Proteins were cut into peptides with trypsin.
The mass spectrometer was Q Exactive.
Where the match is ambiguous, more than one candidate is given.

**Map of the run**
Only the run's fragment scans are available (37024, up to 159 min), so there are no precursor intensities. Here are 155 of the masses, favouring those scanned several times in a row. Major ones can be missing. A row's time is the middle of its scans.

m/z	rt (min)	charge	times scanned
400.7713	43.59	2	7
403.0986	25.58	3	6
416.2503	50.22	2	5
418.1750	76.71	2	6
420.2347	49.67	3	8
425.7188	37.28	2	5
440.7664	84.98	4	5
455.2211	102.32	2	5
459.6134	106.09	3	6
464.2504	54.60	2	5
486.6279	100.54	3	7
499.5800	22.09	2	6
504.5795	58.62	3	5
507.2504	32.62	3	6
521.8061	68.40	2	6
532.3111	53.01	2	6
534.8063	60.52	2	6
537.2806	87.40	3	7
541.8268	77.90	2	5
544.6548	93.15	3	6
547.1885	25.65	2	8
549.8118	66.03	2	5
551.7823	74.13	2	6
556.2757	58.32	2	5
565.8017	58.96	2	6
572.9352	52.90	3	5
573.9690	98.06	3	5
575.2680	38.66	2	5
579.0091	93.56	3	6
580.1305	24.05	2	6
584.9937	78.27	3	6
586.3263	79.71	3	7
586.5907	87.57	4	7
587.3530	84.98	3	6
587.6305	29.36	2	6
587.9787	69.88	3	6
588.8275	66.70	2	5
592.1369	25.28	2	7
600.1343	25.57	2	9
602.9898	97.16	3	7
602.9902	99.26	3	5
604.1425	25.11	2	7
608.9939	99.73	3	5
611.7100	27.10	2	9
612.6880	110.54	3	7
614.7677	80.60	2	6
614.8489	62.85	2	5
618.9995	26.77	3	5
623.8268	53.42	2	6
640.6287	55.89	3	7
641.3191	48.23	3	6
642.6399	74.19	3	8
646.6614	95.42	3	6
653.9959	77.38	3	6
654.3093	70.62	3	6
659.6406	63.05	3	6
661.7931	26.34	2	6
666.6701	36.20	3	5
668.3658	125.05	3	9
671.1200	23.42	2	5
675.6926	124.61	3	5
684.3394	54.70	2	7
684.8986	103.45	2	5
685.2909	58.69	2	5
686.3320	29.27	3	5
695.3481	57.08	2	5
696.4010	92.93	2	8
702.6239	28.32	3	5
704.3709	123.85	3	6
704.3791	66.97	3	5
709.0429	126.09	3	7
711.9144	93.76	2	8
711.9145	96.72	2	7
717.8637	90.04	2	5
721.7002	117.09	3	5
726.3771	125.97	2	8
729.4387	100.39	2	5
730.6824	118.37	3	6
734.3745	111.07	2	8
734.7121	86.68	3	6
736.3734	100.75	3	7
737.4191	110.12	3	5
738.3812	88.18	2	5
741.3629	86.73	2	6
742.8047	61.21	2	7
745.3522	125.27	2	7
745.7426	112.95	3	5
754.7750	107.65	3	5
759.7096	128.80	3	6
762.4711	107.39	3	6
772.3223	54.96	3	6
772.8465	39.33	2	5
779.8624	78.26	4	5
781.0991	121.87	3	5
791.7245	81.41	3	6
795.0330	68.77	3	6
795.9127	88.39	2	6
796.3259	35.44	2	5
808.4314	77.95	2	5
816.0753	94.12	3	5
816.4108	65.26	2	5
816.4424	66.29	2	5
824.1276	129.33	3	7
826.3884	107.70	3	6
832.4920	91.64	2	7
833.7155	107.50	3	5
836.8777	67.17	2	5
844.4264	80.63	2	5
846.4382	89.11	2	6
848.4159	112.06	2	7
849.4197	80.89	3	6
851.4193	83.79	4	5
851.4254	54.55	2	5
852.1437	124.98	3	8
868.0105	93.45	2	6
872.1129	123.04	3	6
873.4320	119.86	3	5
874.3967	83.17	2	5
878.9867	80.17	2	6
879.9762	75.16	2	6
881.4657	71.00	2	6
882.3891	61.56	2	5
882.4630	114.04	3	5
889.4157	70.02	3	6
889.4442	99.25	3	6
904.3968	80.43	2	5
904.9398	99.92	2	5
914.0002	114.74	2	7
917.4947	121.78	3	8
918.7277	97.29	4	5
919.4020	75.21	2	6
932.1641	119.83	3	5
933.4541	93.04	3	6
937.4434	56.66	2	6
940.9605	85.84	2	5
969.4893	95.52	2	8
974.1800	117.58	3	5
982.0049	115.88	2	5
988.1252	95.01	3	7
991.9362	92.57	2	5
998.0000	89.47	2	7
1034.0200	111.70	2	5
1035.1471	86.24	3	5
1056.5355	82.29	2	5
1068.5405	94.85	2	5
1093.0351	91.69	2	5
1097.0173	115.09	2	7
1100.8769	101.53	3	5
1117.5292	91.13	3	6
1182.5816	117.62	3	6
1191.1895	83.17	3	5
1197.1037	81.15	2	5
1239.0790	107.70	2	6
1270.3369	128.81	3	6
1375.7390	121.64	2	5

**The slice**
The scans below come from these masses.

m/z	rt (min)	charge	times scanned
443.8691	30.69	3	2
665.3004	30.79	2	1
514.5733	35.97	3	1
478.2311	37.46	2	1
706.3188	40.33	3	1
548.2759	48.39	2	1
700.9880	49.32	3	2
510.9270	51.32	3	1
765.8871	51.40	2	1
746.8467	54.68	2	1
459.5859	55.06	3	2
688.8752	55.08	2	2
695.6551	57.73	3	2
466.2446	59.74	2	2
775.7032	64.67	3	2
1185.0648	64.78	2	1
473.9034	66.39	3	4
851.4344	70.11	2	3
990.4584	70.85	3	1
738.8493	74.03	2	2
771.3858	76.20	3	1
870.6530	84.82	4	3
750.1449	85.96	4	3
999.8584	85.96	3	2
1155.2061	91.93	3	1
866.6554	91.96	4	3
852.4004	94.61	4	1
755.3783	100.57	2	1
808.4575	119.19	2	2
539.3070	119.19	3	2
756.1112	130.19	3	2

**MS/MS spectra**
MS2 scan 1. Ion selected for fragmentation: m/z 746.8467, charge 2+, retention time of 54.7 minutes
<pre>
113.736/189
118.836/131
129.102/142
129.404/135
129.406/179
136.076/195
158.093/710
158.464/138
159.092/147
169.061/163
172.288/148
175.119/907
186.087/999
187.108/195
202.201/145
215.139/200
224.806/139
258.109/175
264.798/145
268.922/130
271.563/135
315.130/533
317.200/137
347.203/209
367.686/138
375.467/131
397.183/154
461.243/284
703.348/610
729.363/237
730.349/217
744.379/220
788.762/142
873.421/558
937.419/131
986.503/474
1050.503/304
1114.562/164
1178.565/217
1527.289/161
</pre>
Top hit: NAEQLEQWM(+15.99)ATR
P(correct): 0.99
Lower-ranked matches: n/a
Fragment annotation:
- 175.119: y1
- 347.203: y3
- 937.419: y7
- 1050.503: y8
- 1178.565: y9
- 186.087: b2
- 315.130: b3
- 744.379: y6-CH4SO
- 873.421: y7-CH4SO
- 986.503: y8-CH4SO
- 1114.562: y9-CH4SO
- 169.061: b2-NH3
- 158.093: a2
- 258.109: EQ internal
- 159.092: Imm-W

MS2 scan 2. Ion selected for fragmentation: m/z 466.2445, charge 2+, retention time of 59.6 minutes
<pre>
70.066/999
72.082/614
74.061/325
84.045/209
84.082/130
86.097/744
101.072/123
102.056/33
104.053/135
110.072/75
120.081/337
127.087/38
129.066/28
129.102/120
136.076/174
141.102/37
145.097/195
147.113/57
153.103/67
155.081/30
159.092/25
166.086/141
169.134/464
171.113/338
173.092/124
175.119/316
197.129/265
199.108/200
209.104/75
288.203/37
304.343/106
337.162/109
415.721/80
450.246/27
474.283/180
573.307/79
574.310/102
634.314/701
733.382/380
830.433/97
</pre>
Top hit: TPVC(+57.02)WLR
P(correct): 0.99
Lower-ranked matches: n/a
Fragment annotation:
- 175.119: y1
- 288.203: y2
- 474.283: y3
- 634.314: y4
- 733.382: y5
- 830.433: y6
- 415.721: y6++
- 199.108: b2
- 74.061: a1
- 171.113: a2
- 169.134: PV-CO internal
- 197.129: PV internal
- 70.066: Imm-P
- 72.082: Imm-V
- 86.097: Imm-L/I
- 159.092: Imm-W

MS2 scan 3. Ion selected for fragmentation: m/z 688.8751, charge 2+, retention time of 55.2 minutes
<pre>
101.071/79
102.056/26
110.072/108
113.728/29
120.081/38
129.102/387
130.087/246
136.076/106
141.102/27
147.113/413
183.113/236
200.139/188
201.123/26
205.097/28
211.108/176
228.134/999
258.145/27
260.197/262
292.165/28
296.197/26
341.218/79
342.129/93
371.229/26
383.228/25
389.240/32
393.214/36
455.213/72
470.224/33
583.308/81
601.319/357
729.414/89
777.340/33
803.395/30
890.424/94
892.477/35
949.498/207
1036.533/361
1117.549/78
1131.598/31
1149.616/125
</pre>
Top hit: LNLSGYKPDEIK
P(correct): 0.99
Lower-ranked matches: n/a
Fragment annotation:
- 147.113: y1
- 260.197: y2
- 389.240: y3
- 601.319: y5
- 729.414: y6
- 892.477: y7
- 949.498: y8
- 1036.533: y9
- 1149.616: y10
- 228.134: b2
- 341.218: b3
- 1117.549: b10
- 129.102: y1-H2O
- 130.087: y1-NH3
- 371.229: y3-H2O
- 583.308: y5-H2O
- 1131.598: y10-H2O
- 211.108: b2-NH3
- 200.139: a2
- 183.113: LS-H2O internal
- 201.123: LS internal
- 258.145: LSG internal
- 292.165: YK internal
- 342.129: PDE internal
- 455.213: PDEI internal
- 470.224: KPDE internal
- 102.056: Imm-E
- 136.076: Imm-Y

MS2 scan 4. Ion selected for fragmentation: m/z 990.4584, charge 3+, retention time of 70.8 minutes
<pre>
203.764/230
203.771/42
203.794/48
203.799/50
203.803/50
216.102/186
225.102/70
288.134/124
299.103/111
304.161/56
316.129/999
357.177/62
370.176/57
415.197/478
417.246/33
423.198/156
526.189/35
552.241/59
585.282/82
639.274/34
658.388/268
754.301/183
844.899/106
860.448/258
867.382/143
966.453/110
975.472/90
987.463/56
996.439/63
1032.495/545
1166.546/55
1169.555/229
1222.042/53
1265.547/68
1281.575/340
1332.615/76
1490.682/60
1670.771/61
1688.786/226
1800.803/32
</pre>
Top hit: WEVISDEHGIDPTGTYHGDSDLQLER
P(correct): 0.99
Lower-ranked matches: n/a
Fragment annotation:
- 304.161: y2
- 417.246: y3
- 658.388: y5
- 860.448: y7
- 975.472: y8
- 1032.495: y9
- 1169.555: y10
- 585.282: y10++
- 1332.615: y11
- 1490.682: y13
- 1688.786: y15
- 844.899: y15++
- 987.463: y18++
- 316.129: b2
- 415.197: b3
- 996.439: b8
- 1166.546: b10
- 1281.575: b11
- 1800.803: b16
- 1670.771: y15-H2O
- 288.134: a2
- 357.177: DLQ internal
- 423.198: HGID internal

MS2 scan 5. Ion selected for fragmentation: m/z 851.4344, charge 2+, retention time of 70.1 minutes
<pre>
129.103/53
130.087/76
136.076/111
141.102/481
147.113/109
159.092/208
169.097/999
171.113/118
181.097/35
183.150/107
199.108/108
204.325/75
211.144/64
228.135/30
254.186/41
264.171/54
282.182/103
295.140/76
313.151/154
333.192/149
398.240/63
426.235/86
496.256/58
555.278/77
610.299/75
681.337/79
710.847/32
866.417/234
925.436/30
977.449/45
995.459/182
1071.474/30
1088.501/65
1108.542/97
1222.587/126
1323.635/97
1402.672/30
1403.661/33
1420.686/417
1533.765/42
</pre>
Top hit: APIPTNLEGQANYWK
P(correct): 0.99
Lower-ranked matches: n/a
Fragment annotation:
- 147.113: y1
- 333.192: y2
- 496.256: y3
- 610.299: y4
- 681.337: y5
- 866.417: y7
- 995.459: y8
- 1108.542: y9
- 1222.587: y10
- 1323.635: y11
- 1420.686: y12
- 710.847: y12++
- 1533.765: y13
- 169.097: b2
- 282.182: b3
- 129.103: y1-H2O
- 130.087: y1-NH3
- 977.449: y8-H2O
- 1402.672: y12-H2O
- 1403.661: y12-NH3
- 264.171: b3-H2O
- 141.102: a2
- 254.186: a3
- 171.113: PT-CO internal
- 181.097: PT-H2O internal
- 183.150: PI-CO internal
- 199.108: PT internal
- 211.144: PI internal
- 228.135: NL internal
- 295.140: PTN-H2O internal
- 313.151: PTN internal
- 426.235: IPTN internal
- 555.278: PTNLE internal
- 136.076: Imm-Y
- 159.092: Imm-W

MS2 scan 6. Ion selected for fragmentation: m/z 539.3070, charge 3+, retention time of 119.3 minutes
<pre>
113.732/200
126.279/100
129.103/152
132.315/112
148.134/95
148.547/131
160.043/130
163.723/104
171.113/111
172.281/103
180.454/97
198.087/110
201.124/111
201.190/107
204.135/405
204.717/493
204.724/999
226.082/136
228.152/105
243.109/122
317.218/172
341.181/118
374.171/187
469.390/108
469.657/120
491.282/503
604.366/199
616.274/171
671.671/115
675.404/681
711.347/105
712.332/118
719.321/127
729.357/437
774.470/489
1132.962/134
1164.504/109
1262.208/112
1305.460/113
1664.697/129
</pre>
Top hit: QNPFELIVALSSLGK
P(correct): 0.99
Lower-ranked matches: n/a
Fragment annotation:
- 204.135: y2
- 317.218: y3
- 491.282: y5
- 604.366: y6
- 675.404: y7
- 774.470: y8
- 243.109: b2
- 616.274: b5
- 729.357: b6
- 129.103: y1-H2O
- 226.082: b2-NH3
- 711.347: b6-H2O
- 712.332: b6-NH3
- 171.113: VA internal
- 201.124: LS internal
- 374.171: PFE internal

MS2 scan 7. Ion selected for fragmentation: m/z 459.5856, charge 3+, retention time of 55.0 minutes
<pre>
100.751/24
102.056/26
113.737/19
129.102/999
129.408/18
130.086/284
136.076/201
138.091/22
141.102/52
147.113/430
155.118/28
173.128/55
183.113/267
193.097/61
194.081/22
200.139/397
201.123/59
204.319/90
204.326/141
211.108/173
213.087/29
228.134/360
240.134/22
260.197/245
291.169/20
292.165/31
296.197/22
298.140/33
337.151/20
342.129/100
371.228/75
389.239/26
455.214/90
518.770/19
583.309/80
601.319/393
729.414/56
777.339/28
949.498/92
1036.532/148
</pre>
Same neutral mass as scan 3, at another charge and at about the same time. The peaks in common include that scan's b2, y1, y2, y3, y5, y6, y8 and y9.
Top hit: LNLSGYKPDEIK
P(correct): 0.99
Lower-ranked matches: n/a
Fragment annotation:
- 147.113: y1
- 260.197: y2
- 389.239: y3
- 601.319: y5
- 729.414: y6
- 949.498: y8
- 1036.532: y9
- 518.770: y9++
- 228.134: b2
- 129.102: y1-H2O
- 130.086: y1-NH3
- 371.228: y3-H2O
- 583.309: y5-H2O
- 211.108: b2-NH3
- 200.139: a2
- 173.128: LS-CO internal
- 183.113: LS-H2O internal
- 201.123: LS internal
- 213.087: PD internal
- 292.165: YK internal
- 342.129: PDE internal
- 455.214: PDEI internal
- 102.056: Imm-E
- 136.076: Imm-Y

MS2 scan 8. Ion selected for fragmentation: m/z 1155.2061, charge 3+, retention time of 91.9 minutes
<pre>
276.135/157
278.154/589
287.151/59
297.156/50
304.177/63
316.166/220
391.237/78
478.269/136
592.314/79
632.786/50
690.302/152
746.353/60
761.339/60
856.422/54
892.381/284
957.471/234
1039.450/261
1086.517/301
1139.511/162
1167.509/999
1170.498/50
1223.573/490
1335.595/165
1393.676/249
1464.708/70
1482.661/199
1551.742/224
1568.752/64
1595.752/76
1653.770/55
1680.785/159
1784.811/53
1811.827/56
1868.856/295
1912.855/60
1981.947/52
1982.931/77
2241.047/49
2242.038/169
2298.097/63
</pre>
Top hit: FRC(+57.02)PEAMFQPAFLGMESAGIHETTYNSIMK
P(correct): 0.99
Lower-ranked matches: n/a
Fragment annotation:
- 278.154: y2
- 391.237: y3
- 478.269: y4
- 592.314: y5
- 856.422: y7
- 957.471: y8
- 1086.517: y9
- 1223.573: y10
- 1393.676: y12
- 1464.708: y13
- 1551.742: y14
- 1680.785: y15
- 1811.827: y16
- 1868.856: y17
- 1981.947: y18
- 304.177: b2
- 690.302: b5
- 761.339: b6
- 892.381: b7
- 1039.450: b8
- 1167.509: b9
- 632.786: b10++
- 1335.595: b11
- 1482.661: b12
- 1595.752: b13
- 1912.855: b16
- 2241.047: b20
- 287.151: b2-NH3
- 1139.511: a9
- 276.135: FQ internal
- 297.156: QPA internal
- 316.166: PAF internal

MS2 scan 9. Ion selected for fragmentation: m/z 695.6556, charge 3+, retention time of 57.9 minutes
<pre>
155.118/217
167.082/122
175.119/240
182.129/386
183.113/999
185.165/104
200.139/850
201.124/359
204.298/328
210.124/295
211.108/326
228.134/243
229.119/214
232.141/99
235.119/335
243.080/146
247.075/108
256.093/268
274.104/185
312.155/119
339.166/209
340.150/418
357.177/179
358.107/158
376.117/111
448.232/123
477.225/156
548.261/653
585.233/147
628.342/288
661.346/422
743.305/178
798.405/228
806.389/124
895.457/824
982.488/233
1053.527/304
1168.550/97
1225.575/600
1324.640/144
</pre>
Top hit: QVEMDSAVGDASPHIANMGR
P(correct): 0.99
Lower-ranked matches: n/a
Fragment annotation:
- 175.119: y1
- 232.141: y2
- 477.225: y4
- 548.261: y5
- 661.346: y6
- 798.405: y7
- 895.457: y8
- 448.232: y8++
- 982.488: y9
- 1053.527: y10
- 1168.550: y11
- 1225.575: y12
- 1324.640: y13
- 228.134: b2
- 357.177: b3
- 210.124: b2-H2O
- 211.108: b2-NH3
- 339.166: b3-H2O
- 340.150: b3-NH3
- 585.233: b5-H2O
- 743.305: b7-H2O
- 200.139: a2
- 201.124: VE-CO internal
- 229.119: VE internal
- 235.119: PH internal
- 247.075: MD internal
- 256.093: DSA-H2O internal
- 274.104: DSA internal
- 358.107: EMD-H2O internal
- 376.117: EMD internal

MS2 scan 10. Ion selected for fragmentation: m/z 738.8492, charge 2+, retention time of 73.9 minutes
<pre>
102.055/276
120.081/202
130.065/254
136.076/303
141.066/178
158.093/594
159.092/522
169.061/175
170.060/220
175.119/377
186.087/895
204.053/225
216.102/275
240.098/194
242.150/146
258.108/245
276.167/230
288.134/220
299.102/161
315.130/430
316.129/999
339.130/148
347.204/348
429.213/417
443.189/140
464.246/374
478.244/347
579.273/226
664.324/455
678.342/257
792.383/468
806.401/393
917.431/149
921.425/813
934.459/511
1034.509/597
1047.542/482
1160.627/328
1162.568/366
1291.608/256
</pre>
Relative to scan 1, this peptide measures about 16.00 Da lighter. Shared peaks include scan 1's b2, b3, y1 and y3. Shifted by that mass: scan 1's y7 to 921.425, y8 to 1034.509, y9 to 1162.568.
Top hit: NAEQLEQWMATR
P(correct): 0.99
Lower-ranked matches: n/a
Fragment annotation:
- 175.119: y1
- 276.167: y2
- 347.204: y3
- 478.244: y4
- 664.324: y5
- 792.383: y6
- 921.425: y7
- 1034.509: y8
- 1162.568: y9
- 1291.608: y10
- 186.087: b2
- 315.130: b3
- 443.189: b4
- 169.061: b2-NH3
- 158.093: a2
- 240.098: EQ-H2O internal
- 242.150: QL internal
- 258.108: EQ internal
- 102.055: Imm-E
- 159.092: Imm-W
Probable second peptide in the scan: WELLQQVDTSTR, 2+, precursor 738.38. Ions: b2 316.129, b3 429.213, y4 464.246, y5 579.273, y6 678.342, y7 806.401, y8 934.459, y9 1047.542, y10 1160.627

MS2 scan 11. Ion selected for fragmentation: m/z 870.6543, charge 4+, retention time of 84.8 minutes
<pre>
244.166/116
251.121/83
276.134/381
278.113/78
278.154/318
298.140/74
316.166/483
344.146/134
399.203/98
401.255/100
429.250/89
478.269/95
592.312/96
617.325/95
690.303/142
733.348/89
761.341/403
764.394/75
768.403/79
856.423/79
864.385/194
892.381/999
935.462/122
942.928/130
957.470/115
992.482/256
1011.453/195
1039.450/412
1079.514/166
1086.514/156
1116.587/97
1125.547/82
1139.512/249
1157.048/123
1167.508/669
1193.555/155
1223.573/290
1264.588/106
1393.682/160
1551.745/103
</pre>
Relative to scan 8, the neutral mass is about 15.99 Da heavier. The peaks in common include scan 8's y4, y5, y7, y8, y9, y10, y12 and y14.
Top hit: FRC(+57.02)PEAMFQPAFLGM(+15.99)ESAGIHETTYNSIMK
P(correct): 0.85
Lower-ranked matches: FRC(+57.02)PEAMFQPSFLGMEASGIHETTYNSIMK - 0.10
More than one sequence is compatible with the scan.
Fragment annotation under the best match:
- 278.154: y2
- 478.269: y4
- 592.312: y5
- 856.423: y7
- 957.470: y8
- 1086.514: y9
- 1223.573: y10
- 1393.682: y12
- 1551.745: y14
- 942.928: y17++
- 1157.048: y21++
- 690.303: b5
- 761.341: b6
- 892.381: b7
- 1039.450: b8
- 1167.508: b9
- 733.348: a6
- 864.385: a7
- 1011.453: a8
- 1139.512: a9
- 276.134: FQ internal
- 278.113: YN internal
- 298.140: PEA internal
- 316.166: PAF internal
- 429.250: PAFL internal

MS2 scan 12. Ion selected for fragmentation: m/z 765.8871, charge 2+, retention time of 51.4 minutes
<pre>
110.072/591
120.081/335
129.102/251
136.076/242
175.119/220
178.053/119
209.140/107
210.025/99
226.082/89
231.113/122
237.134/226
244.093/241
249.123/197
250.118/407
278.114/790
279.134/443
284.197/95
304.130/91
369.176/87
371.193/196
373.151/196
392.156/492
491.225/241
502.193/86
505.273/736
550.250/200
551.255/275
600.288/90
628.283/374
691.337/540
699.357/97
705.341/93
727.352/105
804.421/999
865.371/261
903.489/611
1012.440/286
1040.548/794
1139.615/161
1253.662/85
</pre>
Top hit: NYNVHVLADGVSSR
P(correct): 0.99
Lower-ranked matches: n/a
Fragment annotation:
- 175.119: y1
- 505.273: y5
- 691.337: y7
- 804.421: y8
- 903.489: y9
- 1040.548: y10
- 1139.615: y11
- 1253.662: y12
- 278.114: b2
- 392.156: b3
- 491.225: b4
- 628.283: b5
- 727.352: b6
- 250.118: a2
- 600.288: a5
- 699.357: a6
- 209.140: VH-CO internal
- 237.134: VH internal
- 244.093: ADG internal
- 284.197: VLA internal
- 110.072: Imm-H
- 136.076: Imm-Y

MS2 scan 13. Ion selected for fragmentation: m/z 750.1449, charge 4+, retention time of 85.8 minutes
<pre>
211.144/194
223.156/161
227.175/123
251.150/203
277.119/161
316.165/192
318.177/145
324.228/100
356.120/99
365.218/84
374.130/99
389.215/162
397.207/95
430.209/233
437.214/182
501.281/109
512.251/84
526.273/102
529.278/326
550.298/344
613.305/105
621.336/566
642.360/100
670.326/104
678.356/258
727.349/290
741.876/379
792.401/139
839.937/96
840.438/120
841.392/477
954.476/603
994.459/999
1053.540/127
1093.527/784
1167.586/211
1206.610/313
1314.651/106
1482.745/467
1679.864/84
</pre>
Top hit: HIADLAGNSN(+0.98)VILPVPAFNVINGGSHAGNK
P(correct): 0.90
Lower-ranked matches: n/a
Fragment annotation:
- 318.177: y3
- 389.215: y4
- 526.273: y5
- 613.305: y6
- 670.326: y7
- 727.349: y8
- 841.392: y9
- 954.476: y10
- 1053.540: y11
- 1167.586: y12
- 1314.651: y13
- 1482.745: y15
- 741.876: y15++
- 839.937: y17++
- 251.150: b2
- 437.214: b4
- 550.298: b5
- 621.336: b6
- 678.356: b7
- 792.401: b8
- 994.459: b10
- 1093.527: b11
- 1206.610: b12
- 223.156: a2
- 211.144: LP internal
- 227.175: IL internal
- 316.165: PAF internal
- 324.228: ILP internal
- 365.218: PVPA internal
- 374.130: GNSN(+0.98) internal
- 430.209: PAFN internal
- 529.278: PAFNV internal
- 642.360: PAFNVI internal
- 840.438: y17++ iso1

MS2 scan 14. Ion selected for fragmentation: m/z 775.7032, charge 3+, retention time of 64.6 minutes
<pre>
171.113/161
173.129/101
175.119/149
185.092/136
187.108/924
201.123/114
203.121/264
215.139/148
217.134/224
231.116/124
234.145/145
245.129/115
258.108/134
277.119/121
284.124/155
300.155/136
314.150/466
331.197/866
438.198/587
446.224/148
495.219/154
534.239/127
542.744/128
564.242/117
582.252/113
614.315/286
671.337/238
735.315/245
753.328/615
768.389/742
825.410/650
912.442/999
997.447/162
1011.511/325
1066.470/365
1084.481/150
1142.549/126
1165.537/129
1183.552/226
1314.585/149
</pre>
Top hit: SGNHVNGSPFSVMVSGPGPADPSK
P(correct): 0.99
Lower-ranked matches: n/a
Fragment annotation:
- 234.145: y2
- 331.197: y3
- 446.224: y4
- 614.315: y6
- 671.337: y7
- 768.389: y8
- 825.410: y9
- 912.442: y10
- 1011.511: y11
- 1142.549: y12
- 753.328: b8
- 997.447: b10
- 1084.481: b11
- 542.744: b11++
- 1183.552: b12
- 1314.585: b13
- 735.315: b8-H2O
- 1066.470: b11-H2O
- 1165.537: b12-H2O
- 185.092: SP internal
- 187.108: SV internal
- 203.121: VM-CO internal
- 217.134: PF-CO internal
- 231.116: VM internal
- 245.129: PF internal
- 284.124: PAD internal
- 438.198: PGPAD internal

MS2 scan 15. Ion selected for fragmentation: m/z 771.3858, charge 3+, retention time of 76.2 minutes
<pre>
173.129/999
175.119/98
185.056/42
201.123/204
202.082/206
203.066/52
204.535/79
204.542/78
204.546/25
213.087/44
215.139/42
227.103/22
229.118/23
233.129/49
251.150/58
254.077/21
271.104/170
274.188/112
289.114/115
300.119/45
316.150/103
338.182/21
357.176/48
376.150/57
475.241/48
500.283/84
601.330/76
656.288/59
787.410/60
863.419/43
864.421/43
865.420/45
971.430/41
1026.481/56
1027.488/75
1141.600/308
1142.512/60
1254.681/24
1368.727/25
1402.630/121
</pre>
Top hit: SIDSPDSLENIPEKWTPEVR
P(correct): 0.99
Lower-ranked matches: n/a
Fragment annotation:
- 175.119: y1
- 274.188: y2
- 500.283: y4
- 601.330: y5
- 787.410: y6
- 1141.600: y9
- 1254.681: y10
- 1368.727: y11
- 201.123: b2
- 316.150: b3
- 173.129: a2
- 185.056: DS-H2O internal
- 203.066: DS internal
- 213.087: PD internal
- 227.103: PE internal
- 229.118: ID internal
- 300.119: DSP internal
- 357.176: LEN internal
- 656.288: PDSLEN internal

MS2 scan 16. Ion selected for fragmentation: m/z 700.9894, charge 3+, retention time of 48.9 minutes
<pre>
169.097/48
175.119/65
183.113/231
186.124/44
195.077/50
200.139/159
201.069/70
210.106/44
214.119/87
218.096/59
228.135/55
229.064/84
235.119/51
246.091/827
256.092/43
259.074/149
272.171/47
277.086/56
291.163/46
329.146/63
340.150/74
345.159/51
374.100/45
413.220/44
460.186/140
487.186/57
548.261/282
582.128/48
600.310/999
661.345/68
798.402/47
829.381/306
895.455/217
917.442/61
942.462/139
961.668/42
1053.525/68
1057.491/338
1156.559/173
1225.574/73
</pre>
Against scan 9, this peptide measures about 16.00 Da heavier. Recurring here: scan 9's b2, y1, y5, y6, y7, y8, y10 and y12.
Top hit: QVEM(+15.99)DSAVGDASPHIANMGR
P(correct): 0.90
Lower-ranked matches: n/a
Fragment annotation:
- 175.119: y1
- 548.261: y5
- 661.345: y6
- 798.402: y7
- 895.455: y8
- 1053.525: y10
- 1225.574: y12
- 228.135: b2
- 340.150: b3-NH3
- 487.186: b4-NH3
- 200.139: a2

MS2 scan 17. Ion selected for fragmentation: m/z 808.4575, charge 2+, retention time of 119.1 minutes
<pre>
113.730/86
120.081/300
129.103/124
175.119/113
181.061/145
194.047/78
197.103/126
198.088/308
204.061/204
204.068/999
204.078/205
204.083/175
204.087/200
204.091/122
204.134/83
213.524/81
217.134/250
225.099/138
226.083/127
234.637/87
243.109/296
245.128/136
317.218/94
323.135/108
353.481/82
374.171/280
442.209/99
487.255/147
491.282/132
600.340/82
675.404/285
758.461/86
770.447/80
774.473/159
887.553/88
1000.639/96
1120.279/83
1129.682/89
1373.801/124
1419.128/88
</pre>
Same neutral mass as scan 6, in a different charge state and at about the same time. Recurring here: that scan's b2, y2, y3, y5, y7 and y8.
Top hit: QNPFELIVALSSLGK
P(correct): 0.99
Lower-ranked matches: n/a
Fragment annotation:
- 204.134: y2
- 317.218: y3
- 491.282: y5
- 675.404: y7
- 774.473: y8
- 887.553: y9
- 1000.639: y10
- 1129.682: y11
- 1373.801: y13
- 243.109: b2
- 129.103: y1-H2O
- 225.099: b2-H2O
- 226.083: b2-NH3
- 323.135: b3-NH3
- 374.171: PFE internal
- 487.255: PFEL internal
- 600.340: PFELI internal
- 120.081: Imm-F

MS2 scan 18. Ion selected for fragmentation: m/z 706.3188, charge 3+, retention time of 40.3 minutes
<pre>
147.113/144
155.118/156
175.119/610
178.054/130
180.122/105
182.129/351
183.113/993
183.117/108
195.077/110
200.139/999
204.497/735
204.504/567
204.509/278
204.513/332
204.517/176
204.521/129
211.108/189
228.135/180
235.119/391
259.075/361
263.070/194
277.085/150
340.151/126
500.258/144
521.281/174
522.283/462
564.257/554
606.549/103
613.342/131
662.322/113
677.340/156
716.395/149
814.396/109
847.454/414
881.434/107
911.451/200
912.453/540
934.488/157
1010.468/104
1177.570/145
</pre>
Against scan 16, this peptide measures about 15.99 Da heavier. The peaks in common include that scan's b2 and y1. Shifted by that mass: that scan's y5 to 564.257, y6 to 677.340, y7 to 814.396, y8 to 911.451.
Top hit: QVEM(+15.99)DSAVGDASPHIANM(+15.99)GR
P(correct): 0.90
Lower-ranked matches: n/a
Fragment annotation:
- 175.119: y1
- 564.257: y5
- 677.340: y6
- 814.396: y7
- 911.451: y8
- 228.135: b2
- 500.258: y5-CH4SO
- 613.342: y6-CH4SO
- 847.454: y8-CH4SO
- 934.488: y9-CH4SO
- 1177.570: y12-CH4SO
- 211.108: b2-NH3
- 340.151: b3-NH3
- 200.139: a2

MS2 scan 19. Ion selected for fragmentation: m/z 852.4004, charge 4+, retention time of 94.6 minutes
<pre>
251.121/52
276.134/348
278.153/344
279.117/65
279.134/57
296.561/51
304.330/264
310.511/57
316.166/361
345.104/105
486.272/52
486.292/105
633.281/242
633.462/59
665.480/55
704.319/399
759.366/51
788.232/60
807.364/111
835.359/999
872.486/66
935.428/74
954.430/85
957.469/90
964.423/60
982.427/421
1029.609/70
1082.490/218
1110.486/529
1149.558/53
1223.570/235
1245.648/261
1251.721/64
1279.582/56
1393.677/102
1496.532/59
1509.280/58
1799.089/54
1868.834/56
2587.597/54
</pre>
Relative to scan 8, this peptide measures about 57.02 Da lighter. Recurring here: that scan's y2, y8, y10 and y12. Shifted by that mass: scan 8's b5 to 633.281, b6 to 704.319, b7 to 835.359, b8 to 982.427, b9 to 1110.486.
Top hit: FRCPEAMFQPAFLGMESAGIHETTYNSIMK
P(correct): 0.90
Lower-ranked matches: n/a
Fragment annotation:
- 278.153: y2
- 957.469: y8
- 1223.570: y10
- 1393.677: y12
- 633.281: b5
- 704.319: b6
- 835.359: b7
- 982.427: b8
- 1110.486: b9
- 964.423: b8-H2O
- 807.364: a7
- 954.430: a8
- 1082.490: a9
- 251.121: MF-CO internal
- 276.134: FQ internal
- 279.117: MF internal
- 316.166: PAF internal
- 486.272: PAFLG internal

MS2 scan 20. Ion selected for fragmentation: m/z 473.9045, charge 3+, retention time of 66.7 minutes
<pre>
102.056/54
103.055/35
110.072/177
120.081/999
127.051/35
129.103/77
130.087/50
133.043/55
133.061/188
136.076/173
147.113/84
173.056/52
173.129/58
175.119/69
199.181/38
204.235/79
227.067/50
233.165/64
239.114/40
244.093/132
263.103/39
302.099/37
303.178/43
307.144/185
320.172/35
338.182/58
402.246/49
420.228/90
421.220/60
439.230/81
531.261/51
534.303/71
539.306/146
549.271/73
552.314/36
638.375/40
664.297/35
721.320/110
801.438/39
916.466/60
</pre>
Top hit: DQLFDYVHVQR
P(correct): 0.99
Lower-ranked matches: n/a
Fragment annotation:
- 175.119: y1
- 303.178: y2
- 402.246: y3
- 539.306: y4
- 638.375: y5
- 801.438: y6
- 916.466: y7
- 244.093: b2
- 227.067: b2-NH3
- 263.103: FD internal
- 110.072: Imm-H
- 120.081: Imm-F
- 136.076: Imm-Y
Probable second peptide in the scan: SLHTLFGDELC(+57.02)K, 3+, precursor 473.90. Ions: y1 147.113, y2 307.144, b3 338.182, y3 420.228, b4 439.230, y4 549.271, b5 552.314, y5 664.297, y6 721.320

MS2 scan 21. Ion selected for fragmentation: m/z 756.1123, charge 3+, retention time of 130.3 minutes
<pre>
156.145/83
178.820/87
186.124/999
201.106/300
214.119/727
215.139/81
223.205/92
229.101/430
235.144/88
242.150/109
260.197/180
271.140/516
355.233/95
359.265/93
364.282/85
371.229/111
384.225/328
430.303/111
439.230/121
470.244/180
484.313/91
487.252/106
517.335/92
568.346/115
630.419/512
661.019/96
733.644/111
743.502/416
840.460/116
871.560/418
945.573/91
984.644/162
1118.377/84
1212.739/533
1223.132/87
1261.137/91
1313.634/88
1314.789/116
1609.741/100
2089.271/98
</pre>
Top hit: NVGLIAGGTGITPMLQIISAVIK
P(correct): 0.99
Lower-ranked matches: n/a
Fragment annotation:
- 260.197: y2
- 359.265: y3
- 430.303: y4
- 517.335: y5
- 630.419: y6
- 743.502: y7
- 871.560: y8
- 984.644: y9
- 1212.739: y11
- 214.119: b2
- 271.140: b3
- 384.225: b4
- 568.346: b6
- 840.460: b10
- 484.313: y9-NH3++
- 186.124: a2
- 201.106: PM-CO internal
- 215.139: IT internal
- 229.101: PM internal
- 242.150: LQ internal
- 355.233: LQI internal
- 371.229: ISAV internal
- 470.244: PMLQ internal

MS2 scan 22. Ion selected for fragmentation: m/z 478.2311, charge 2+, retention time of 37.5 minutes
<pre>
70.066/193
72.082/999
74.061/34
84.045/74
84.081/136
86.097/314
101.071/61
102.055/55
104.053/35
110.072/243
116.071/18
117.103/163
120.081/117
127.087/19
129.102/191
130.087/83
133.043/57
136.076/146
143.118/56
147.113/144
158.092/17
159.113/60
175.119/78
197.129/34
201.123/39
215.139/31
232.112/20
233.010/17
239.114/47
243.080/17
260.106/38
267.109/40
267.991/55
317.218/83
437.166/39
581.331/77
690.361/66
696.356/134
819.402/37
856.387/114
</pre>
Top hit: VC(+57.02)DTYGIK
P(correct): 0.99
Lower-ranked matches: n/a
Fragment annotation:
- 147.113: y1
- 317.218: y3
- 581.331: y5
- 696.356: y6
- 856.387: y7
- 260.106: b2
- 129.102: y1-H2O
- 130.087: y1-NH3
- 232.112: a2
- 437.166: DTYG internal
- 72.082: Imm-V
- 74.061: Imm-T
- 84.081: Imm-K-NH3
- 86.097: Imm-L/I
- 133.043: Imm-C(cam)
- 136.076: Imm-Y

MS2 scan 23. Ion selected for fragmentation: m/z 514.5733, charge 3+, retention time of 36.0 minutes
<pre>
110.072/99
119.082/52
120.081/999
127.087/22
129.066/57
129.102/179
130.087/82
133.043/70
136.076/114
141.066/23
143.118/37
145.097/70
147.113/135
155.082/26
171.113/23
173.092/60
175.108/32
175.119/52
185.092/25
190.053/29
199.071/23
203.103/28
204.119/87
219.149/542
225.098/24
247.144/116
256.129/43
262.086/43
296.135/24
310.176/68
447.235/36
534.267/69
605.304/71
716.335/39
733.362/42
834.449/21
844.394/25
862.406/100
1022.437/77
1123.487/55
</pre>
Top hit: FVATTC(+57.02)EQASHYK
P(correct): 0.99
Lower-ranked matches: n/a
Fragment annotation:
- 147.113: y1
- 310.176: y2
- 447.235: y3
- 534.267: y4
- 605.304: y5
- 733.362: y6
- 862.406: y7
- 1022.437: y8
- 1123.487: y9
- 247.144: b2
- 129.102: y1-H2O
- 130.087: y1-NH3
- 716.335: y6-NH3
- 844.394: y7-H2O
- 219.149: a2
- 143.118: VA-CO internal
- 145.097: AT-CO internal
- 155.082: AT-H2O internal
- 171.113: VA internal
- 173.092: AT internal
- 175.108: TT-CO internal
- 185.092: TT-H2O internal
- 203.103: TT internal
- 225.098: SH internal
- 262.086: TC(+57.02) internal
- 296.135: ASH internal
- 110.072: Imm-H
- 120.081: Imm-F
- 133.043: Imm-C(cam)
- 136.076: Imm-Y

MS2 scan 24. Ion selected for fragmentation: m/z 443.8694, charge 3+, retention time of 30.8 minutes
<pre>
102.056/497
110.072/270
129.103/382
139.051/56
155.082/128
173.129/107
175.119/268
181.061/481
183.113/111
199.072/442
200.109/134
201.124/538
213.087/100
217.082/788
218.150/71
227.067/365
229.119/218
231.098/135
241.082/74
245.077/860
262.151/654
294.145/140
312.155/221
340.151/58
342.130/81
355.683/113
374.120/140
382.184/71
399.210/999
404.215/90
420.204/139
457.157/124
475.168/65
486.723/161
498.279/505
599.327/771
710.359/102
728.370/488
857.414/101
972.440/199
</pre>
Top hit: EDIDEETVHSR
P(correct): 0.99
Lower-ranked matches: n/a
Fragment annotation:
- 175.119: y1
- 262.151: y2
- 399.210: y3
- 200.109: y3++
- 498.279: y4
- 599.327: y5
- 728.370: y6
- 857.414: y7
- 972.440: y8
- 486.723: y8++
- 245.077: b2
- 382.184: y3-NH3
- 710.359: y6-H2O
- 355.683: y6-H2O++
- 420.204: y7-H2O++
- 227.067: b2-H2O
- 340.151: b3-H2O
- 102.056: a1
- 217.082: a2
- 173.129: TV-CO internal
- 183.113: TV-H2O internal
- 201.124: TV internal
- 213.087: ET-H2O internal
- 229.119: DI internal
- 231.098: ET internal
- 374.120: DEE internal
- 475.168: DEET internal
- 110.072: Imm-H

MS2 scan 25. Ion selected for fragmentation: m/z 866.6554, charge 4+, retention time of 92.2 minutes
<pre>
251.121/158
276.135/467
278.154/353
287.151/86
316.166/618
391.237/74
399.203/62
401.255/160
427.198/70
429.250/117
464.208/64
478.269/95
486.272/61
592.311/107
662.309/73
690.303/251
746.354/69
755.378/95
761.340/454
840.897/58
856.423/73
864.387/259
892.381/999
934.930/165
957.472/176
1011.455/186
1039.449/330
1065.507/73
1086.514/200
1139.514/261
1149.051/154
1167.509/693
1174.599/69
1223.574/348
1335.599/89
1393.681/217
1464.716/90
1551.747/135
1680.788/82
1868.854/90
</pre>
The same neutral mass as scan 8, in a different charge state and at about the same time. Shared peaks include that scan's y8, y9, y10, y12, y13, y14, y15 and y17.
Top hit: FRC(+57.02)PEAMFQPAFLGMESAGIHETTYNSIMK
P(correct): 0.99
Lower-ranked matches: n/a
Fragment annotation:
- 278.154: y2
- 391.237: y3
- 478.269: y4
- 592.311: y5
- 755.378: y6
- 856.423: y7
- 957.472: y8
- 1086.514: y9
- 1223.574: y10
- 1393.681: y12
- 1464.716: y13
- 1551.747: y14
- 1680.788: y15
- 840.897: y15++
- 1868.854: y17
- 934.930: y17++
- 1149.051: y21++
- 464.208: b3
- 690.303: b5
- 761.340: b6
- 892.381: b7
- 1039.449: b8
- 1167.509: b9
- 1335.599: b11
- 287.151: b2-NH3
- 662.309: a5
- 864.387: a7
- 1011.455: a8
- 1139.514: a9
- 276.135: FQ internal
- 316.166: PAF internal
- 429.250: PAFL internal
- 486.272: PAFLG internal

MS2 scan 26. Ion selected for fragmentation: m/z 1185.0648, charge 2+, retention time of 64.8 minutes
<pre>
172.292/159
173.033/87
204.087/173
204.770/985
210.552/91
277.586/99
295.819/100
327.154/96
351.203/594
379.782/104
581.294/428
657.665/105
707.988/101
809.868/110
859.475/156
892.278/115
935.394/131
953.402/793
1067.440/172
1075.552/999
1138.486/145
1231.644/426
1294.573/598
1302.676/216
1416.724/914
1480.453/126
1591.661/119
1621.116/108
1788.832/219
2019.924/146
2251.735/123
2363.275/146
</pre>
Top hit: RILQNSFTDGVANPC(+57.02)DTEGFK
P(correct): 0.90
Lower-ranked matches: n/a
Fragment annotation:
- 351.203: y3
- 581.294: y5
- 953.402: y8
- 1067.440: y9
- 1138.486: y10
- 1294.573: y12
- 859.475: b7
- 1075.552: b9
- 1231.644: b11
- 1302.676: b12
- 1416.724: b13
- 1788.832: b16
- 935.394: y8-H2O

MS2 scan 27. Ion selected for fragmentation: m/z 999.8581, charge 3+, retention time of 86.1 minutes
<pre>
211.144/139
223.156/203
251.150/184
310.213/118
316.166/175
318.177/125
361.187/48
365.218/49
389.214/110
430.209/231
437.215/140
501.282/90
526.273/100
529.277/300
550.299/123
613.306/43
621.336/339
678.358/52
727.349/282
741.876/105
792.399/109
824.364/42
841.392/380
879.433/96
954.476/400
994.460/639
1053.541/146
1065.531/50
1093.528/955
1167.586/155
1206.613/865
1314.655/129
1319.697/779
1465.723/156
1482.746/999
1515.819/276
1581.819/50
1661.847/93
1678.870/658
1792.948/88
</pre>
The same neutral mass as scan 13, at another charge and at about the same time. Recurring here: scan 13's y8, y9, y10, y11, y12, y13, y15 and y15++.
Top hit: HIADLAGNSN(+0.98)VILPVPAFNVINGGSHAGNK
P(correct): 0.98
Lower-ranked matches: n/a
Fragment annotation:
- 318.177: y3
- 389.214: y4
- 526.273: y5
- 613.306: y6
- 727.349: y8
- 841.392: y9
- 954.476: y10
- 1053.541: y11
- 1167.586: y12
- 1314.655: y13
- 1482.746: y15
- 741.876: y15++
- 1581.819: y16
- 1678.870: y17
- 251.150: b2
- 437.215: b4
- 550.299: b5
- 621.336: b6
- 678.358: b7
- 792.399: b8
- 879.433: b9
- 994.460: b10
- 1093.528: b11
- 1206.613: b12
- 1319.697: b13
- 1515.819: b15
- 824.364: y9-NH3
- 1465.723: y15-NH3
- 1661.847: y17-NH3
- 223.156: a2
- 1065.531: a11
- 211.144: LP internal
- 310.213: LPV internal
- 316.166: PAF internal
- 361.187: FNV internal
- 365.218: PVPA internal
- 430.209: PAFN internal
- 529.277: PAFNV internal

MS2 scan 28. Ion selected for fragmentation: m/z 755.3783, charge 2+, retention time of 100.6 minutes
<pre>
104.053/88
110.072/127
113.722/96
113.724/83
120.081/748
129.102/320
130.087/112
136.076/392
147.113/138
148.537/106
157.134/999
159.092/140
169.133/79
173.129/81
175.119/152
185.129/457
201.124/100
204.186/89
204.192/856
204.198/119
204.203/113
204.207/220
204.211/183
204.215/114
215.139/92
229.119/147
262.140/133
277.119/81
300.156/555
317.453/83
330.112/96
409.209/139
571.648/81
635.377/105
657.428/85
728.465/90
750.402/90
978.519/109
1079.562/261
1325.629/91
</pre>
Top hit: ALDMTDLDLIFDK
P(correct): 0.99
Lower-ranked matches: n/a
Fragment annotation:
- 147.113: y1
- 262.140: y2
- 409.209: y3
- 635.377: y5
- 750.402: y6
- 978.519: y8
- 1079.562: y9
- 1325.629: y11
- 185.129: b2
- 300.156: b3
- 129.102: y1-H2O
- 130.087: y1-NH3
- 157.134: a2
- 201.124: LD-CO internal
- 229.119: LD internal
- 104.053: Imm-M
- 120.081: Imm-F

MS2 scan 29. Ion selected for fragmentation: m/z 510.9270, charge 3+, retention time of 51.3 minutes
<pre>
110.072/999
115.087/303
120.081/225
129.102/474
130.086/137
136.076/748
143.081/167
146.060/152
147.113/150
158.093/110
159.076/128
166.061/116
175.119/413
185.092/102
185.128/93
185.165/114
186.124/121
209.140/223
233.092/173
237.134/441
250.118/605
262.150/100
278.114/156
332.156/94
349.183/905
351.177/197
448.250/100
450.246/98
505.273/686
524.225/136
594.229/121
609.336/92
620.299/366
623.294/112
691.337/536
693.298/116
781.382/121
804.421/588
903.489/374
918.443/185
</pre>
Same neutral mass as scan 12, in a different charge state and at about the same time. Shared peaks include that scan's b2, y1, y5, y7, y8 and y9.
Top hit: NYNVHVLADGVSSR
P(correct): 0.99
Lower-ranked matches: n/a
Fragment annotation:
- 175.119: y1
- 262.150: y2
- 349.183: y3
- 448.250: y4
- 505.273: y5
- 620.299: y6
- 691.337: y7
- 804.421: y8
- 903.489: y9
- 278.114: b2
- 158.093: y1-NH3
- 332.156: y3-NH3
- 250.118: a2
- 185.128: LA internal
- 209.140: VH-CO internal
- 237.134: VH internal
- 351.177: NVH internal
- 450.246: NVHV internal
- 110.072: Imm-H
- 136.076: Imm-Y

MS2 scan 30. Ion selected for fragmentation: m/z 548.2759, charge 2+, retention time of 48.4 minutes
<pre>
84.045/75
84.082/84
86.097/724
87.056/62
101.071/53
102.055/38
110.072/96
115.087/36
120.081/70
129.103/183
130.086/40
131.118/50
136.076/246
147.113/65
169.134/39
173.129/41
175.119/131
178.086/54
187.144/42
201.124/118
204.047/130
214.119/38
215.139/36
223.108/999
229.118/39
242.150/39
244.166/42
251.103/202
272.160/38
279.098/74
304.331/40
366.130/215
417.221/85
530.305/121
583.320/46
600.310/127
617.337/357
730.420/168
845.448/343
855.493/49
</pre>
Top hit: SYDLSIQNR
P(correct): 0.99
Lower-ranked matches: n/a
Fragment annotation:
- 175.119: y1
- 417.221: y3
- 530.305: y4
- 617.337: y5
- 730.420: y6
- 845.448: y7
- 251.103: b2
- 366.130: b3
- 600.310: y5-NH3
- 223.108: a2
- 173.129: LS-CO internal
- 201.124: LS internal
- 229.118: DL internal
- 242.150: IQ internal
- 279.098: YD internal
- 84.045: Imm-Q-NH3
- 86.097: Imm-L/I
- 87.056: Imm-N
- 101.071: Imm-Q
- 136.076: Imm-Y

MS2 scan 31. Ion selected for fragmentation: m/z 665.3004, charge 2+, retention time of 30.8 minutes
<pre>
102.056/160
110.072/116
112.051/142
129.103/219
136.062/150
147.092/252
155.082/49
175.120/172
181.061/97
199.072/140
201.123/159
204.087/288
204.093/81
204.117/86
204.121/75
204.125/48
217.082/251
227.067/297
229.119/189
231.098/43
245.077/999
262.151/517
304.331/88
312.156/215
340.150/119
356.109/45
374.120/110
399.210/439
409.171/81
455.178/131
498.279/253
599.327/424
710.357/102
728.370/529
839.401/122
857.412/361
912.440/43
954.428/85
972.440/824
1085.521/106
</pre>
Same neutral mass as scan 24, in a different charge state and at about the same time. Shared peaks include that scan's y1, y2, y3, y4, y5, y6, y7 and y8.
Top hit: EDIDEETVHSR
P(correct): 0.99
Lower-ranked matches: n/a
Fragment annotation:
- 175.120: y1
- 262.151: y2
- 399.210: y3
- 498.279: y4
- 599.327: y5
- 728.370: y6
- 857.412: y7
- 972.440: y8
- 1085.521: y9
- 245.077: b2
- 710.357: y6-H2O
- 839.401: y7-H2O
- 954.428: y8-H2O
- 227.067: b2-H2O
- 340.150: b3-H2O
- 455.178: b4-H2O
- 102.056: a1
- 217.082: a2
- 201.123: TV internal
- 229.119: DI internal
- 231.098: ET internal
- 356.109: DEE-H2O internal
- 374.120: DEE internal
- 110.072: Imm-H

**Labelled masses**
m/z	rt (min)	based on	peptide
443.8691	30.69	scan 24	EDIDEETVHSR
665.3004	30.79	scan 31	EDIDEETVHSR
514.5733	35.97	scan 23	FVATTC(+57.02)EQASHYK
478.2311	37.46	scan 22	VC(+57.02)DTYGIK
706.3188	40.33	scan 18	QVEM(+15.99)DSAVGDASPHIANM(+15.99)GR
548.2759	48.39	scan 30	SYDLSIQNR
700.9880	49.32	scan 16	QVEM(+15.99)DSAVGDASPHIANMGR
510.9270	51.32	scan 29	NYNVHVLADGVSSR
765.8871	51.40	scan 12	NYNVHVLADGVSSR
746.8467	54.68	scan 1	NAEQLEQWM(+15.99)ATR
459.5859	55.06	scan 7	LNLSGYKPDEIK
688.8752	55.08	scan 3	LNLSGYKPDEIK
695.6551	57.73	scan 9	QVEMDSAVGDASPHIANMGR
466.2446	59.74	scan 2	TPVC(+57.02)WLR
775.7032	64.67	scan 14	SGNHVNGSPFSVMVSGPGPADPSK
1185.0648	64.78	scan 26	RILQNSFTDGVANPC(+57.02)DTEGFK
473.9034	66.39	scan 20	DQLFDYVHVQR
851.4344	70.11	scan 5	APIPTNLEGQANYWK
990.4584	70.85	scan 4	WEVISDEHGIDPTGTYHGDSDLQLER
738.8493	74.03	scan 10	NAEQLEQWMATR
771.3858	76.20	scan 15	SIDSPDSLENIPEKWTPEVR
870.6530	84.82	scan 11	FRC(+57.02)PEAMFQPAFLGM(+15.99)ESAGIHETTYNSIMK
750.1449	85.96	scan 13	HIADLAGNSN(+0.98)VILPVPAFNVINGGSHAGNK
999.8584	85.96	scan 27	HIADLAGNSN(+0.98)VILPVPAFNVINGGSHAGNK
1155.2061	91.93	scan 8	FRC(+57.02)PEAMFQPAFLGMESAGIHETTYNSIMK
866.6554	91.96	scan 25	FRC(+57.02)PEAMFQPAFLGMESAGIHETTYNSIMK
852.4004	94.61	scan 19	FRCPEAMFQPAFLGMESAGIHETTYNSIMK
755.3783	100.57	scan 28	ALDMTDLDLIFDK
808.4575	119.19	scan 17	QNPFELIVALSSLGK
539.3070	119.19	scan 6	QNPFELIVALSSLGK
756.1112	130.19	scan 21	NVGLIAGGTGITPMLQIISAVIK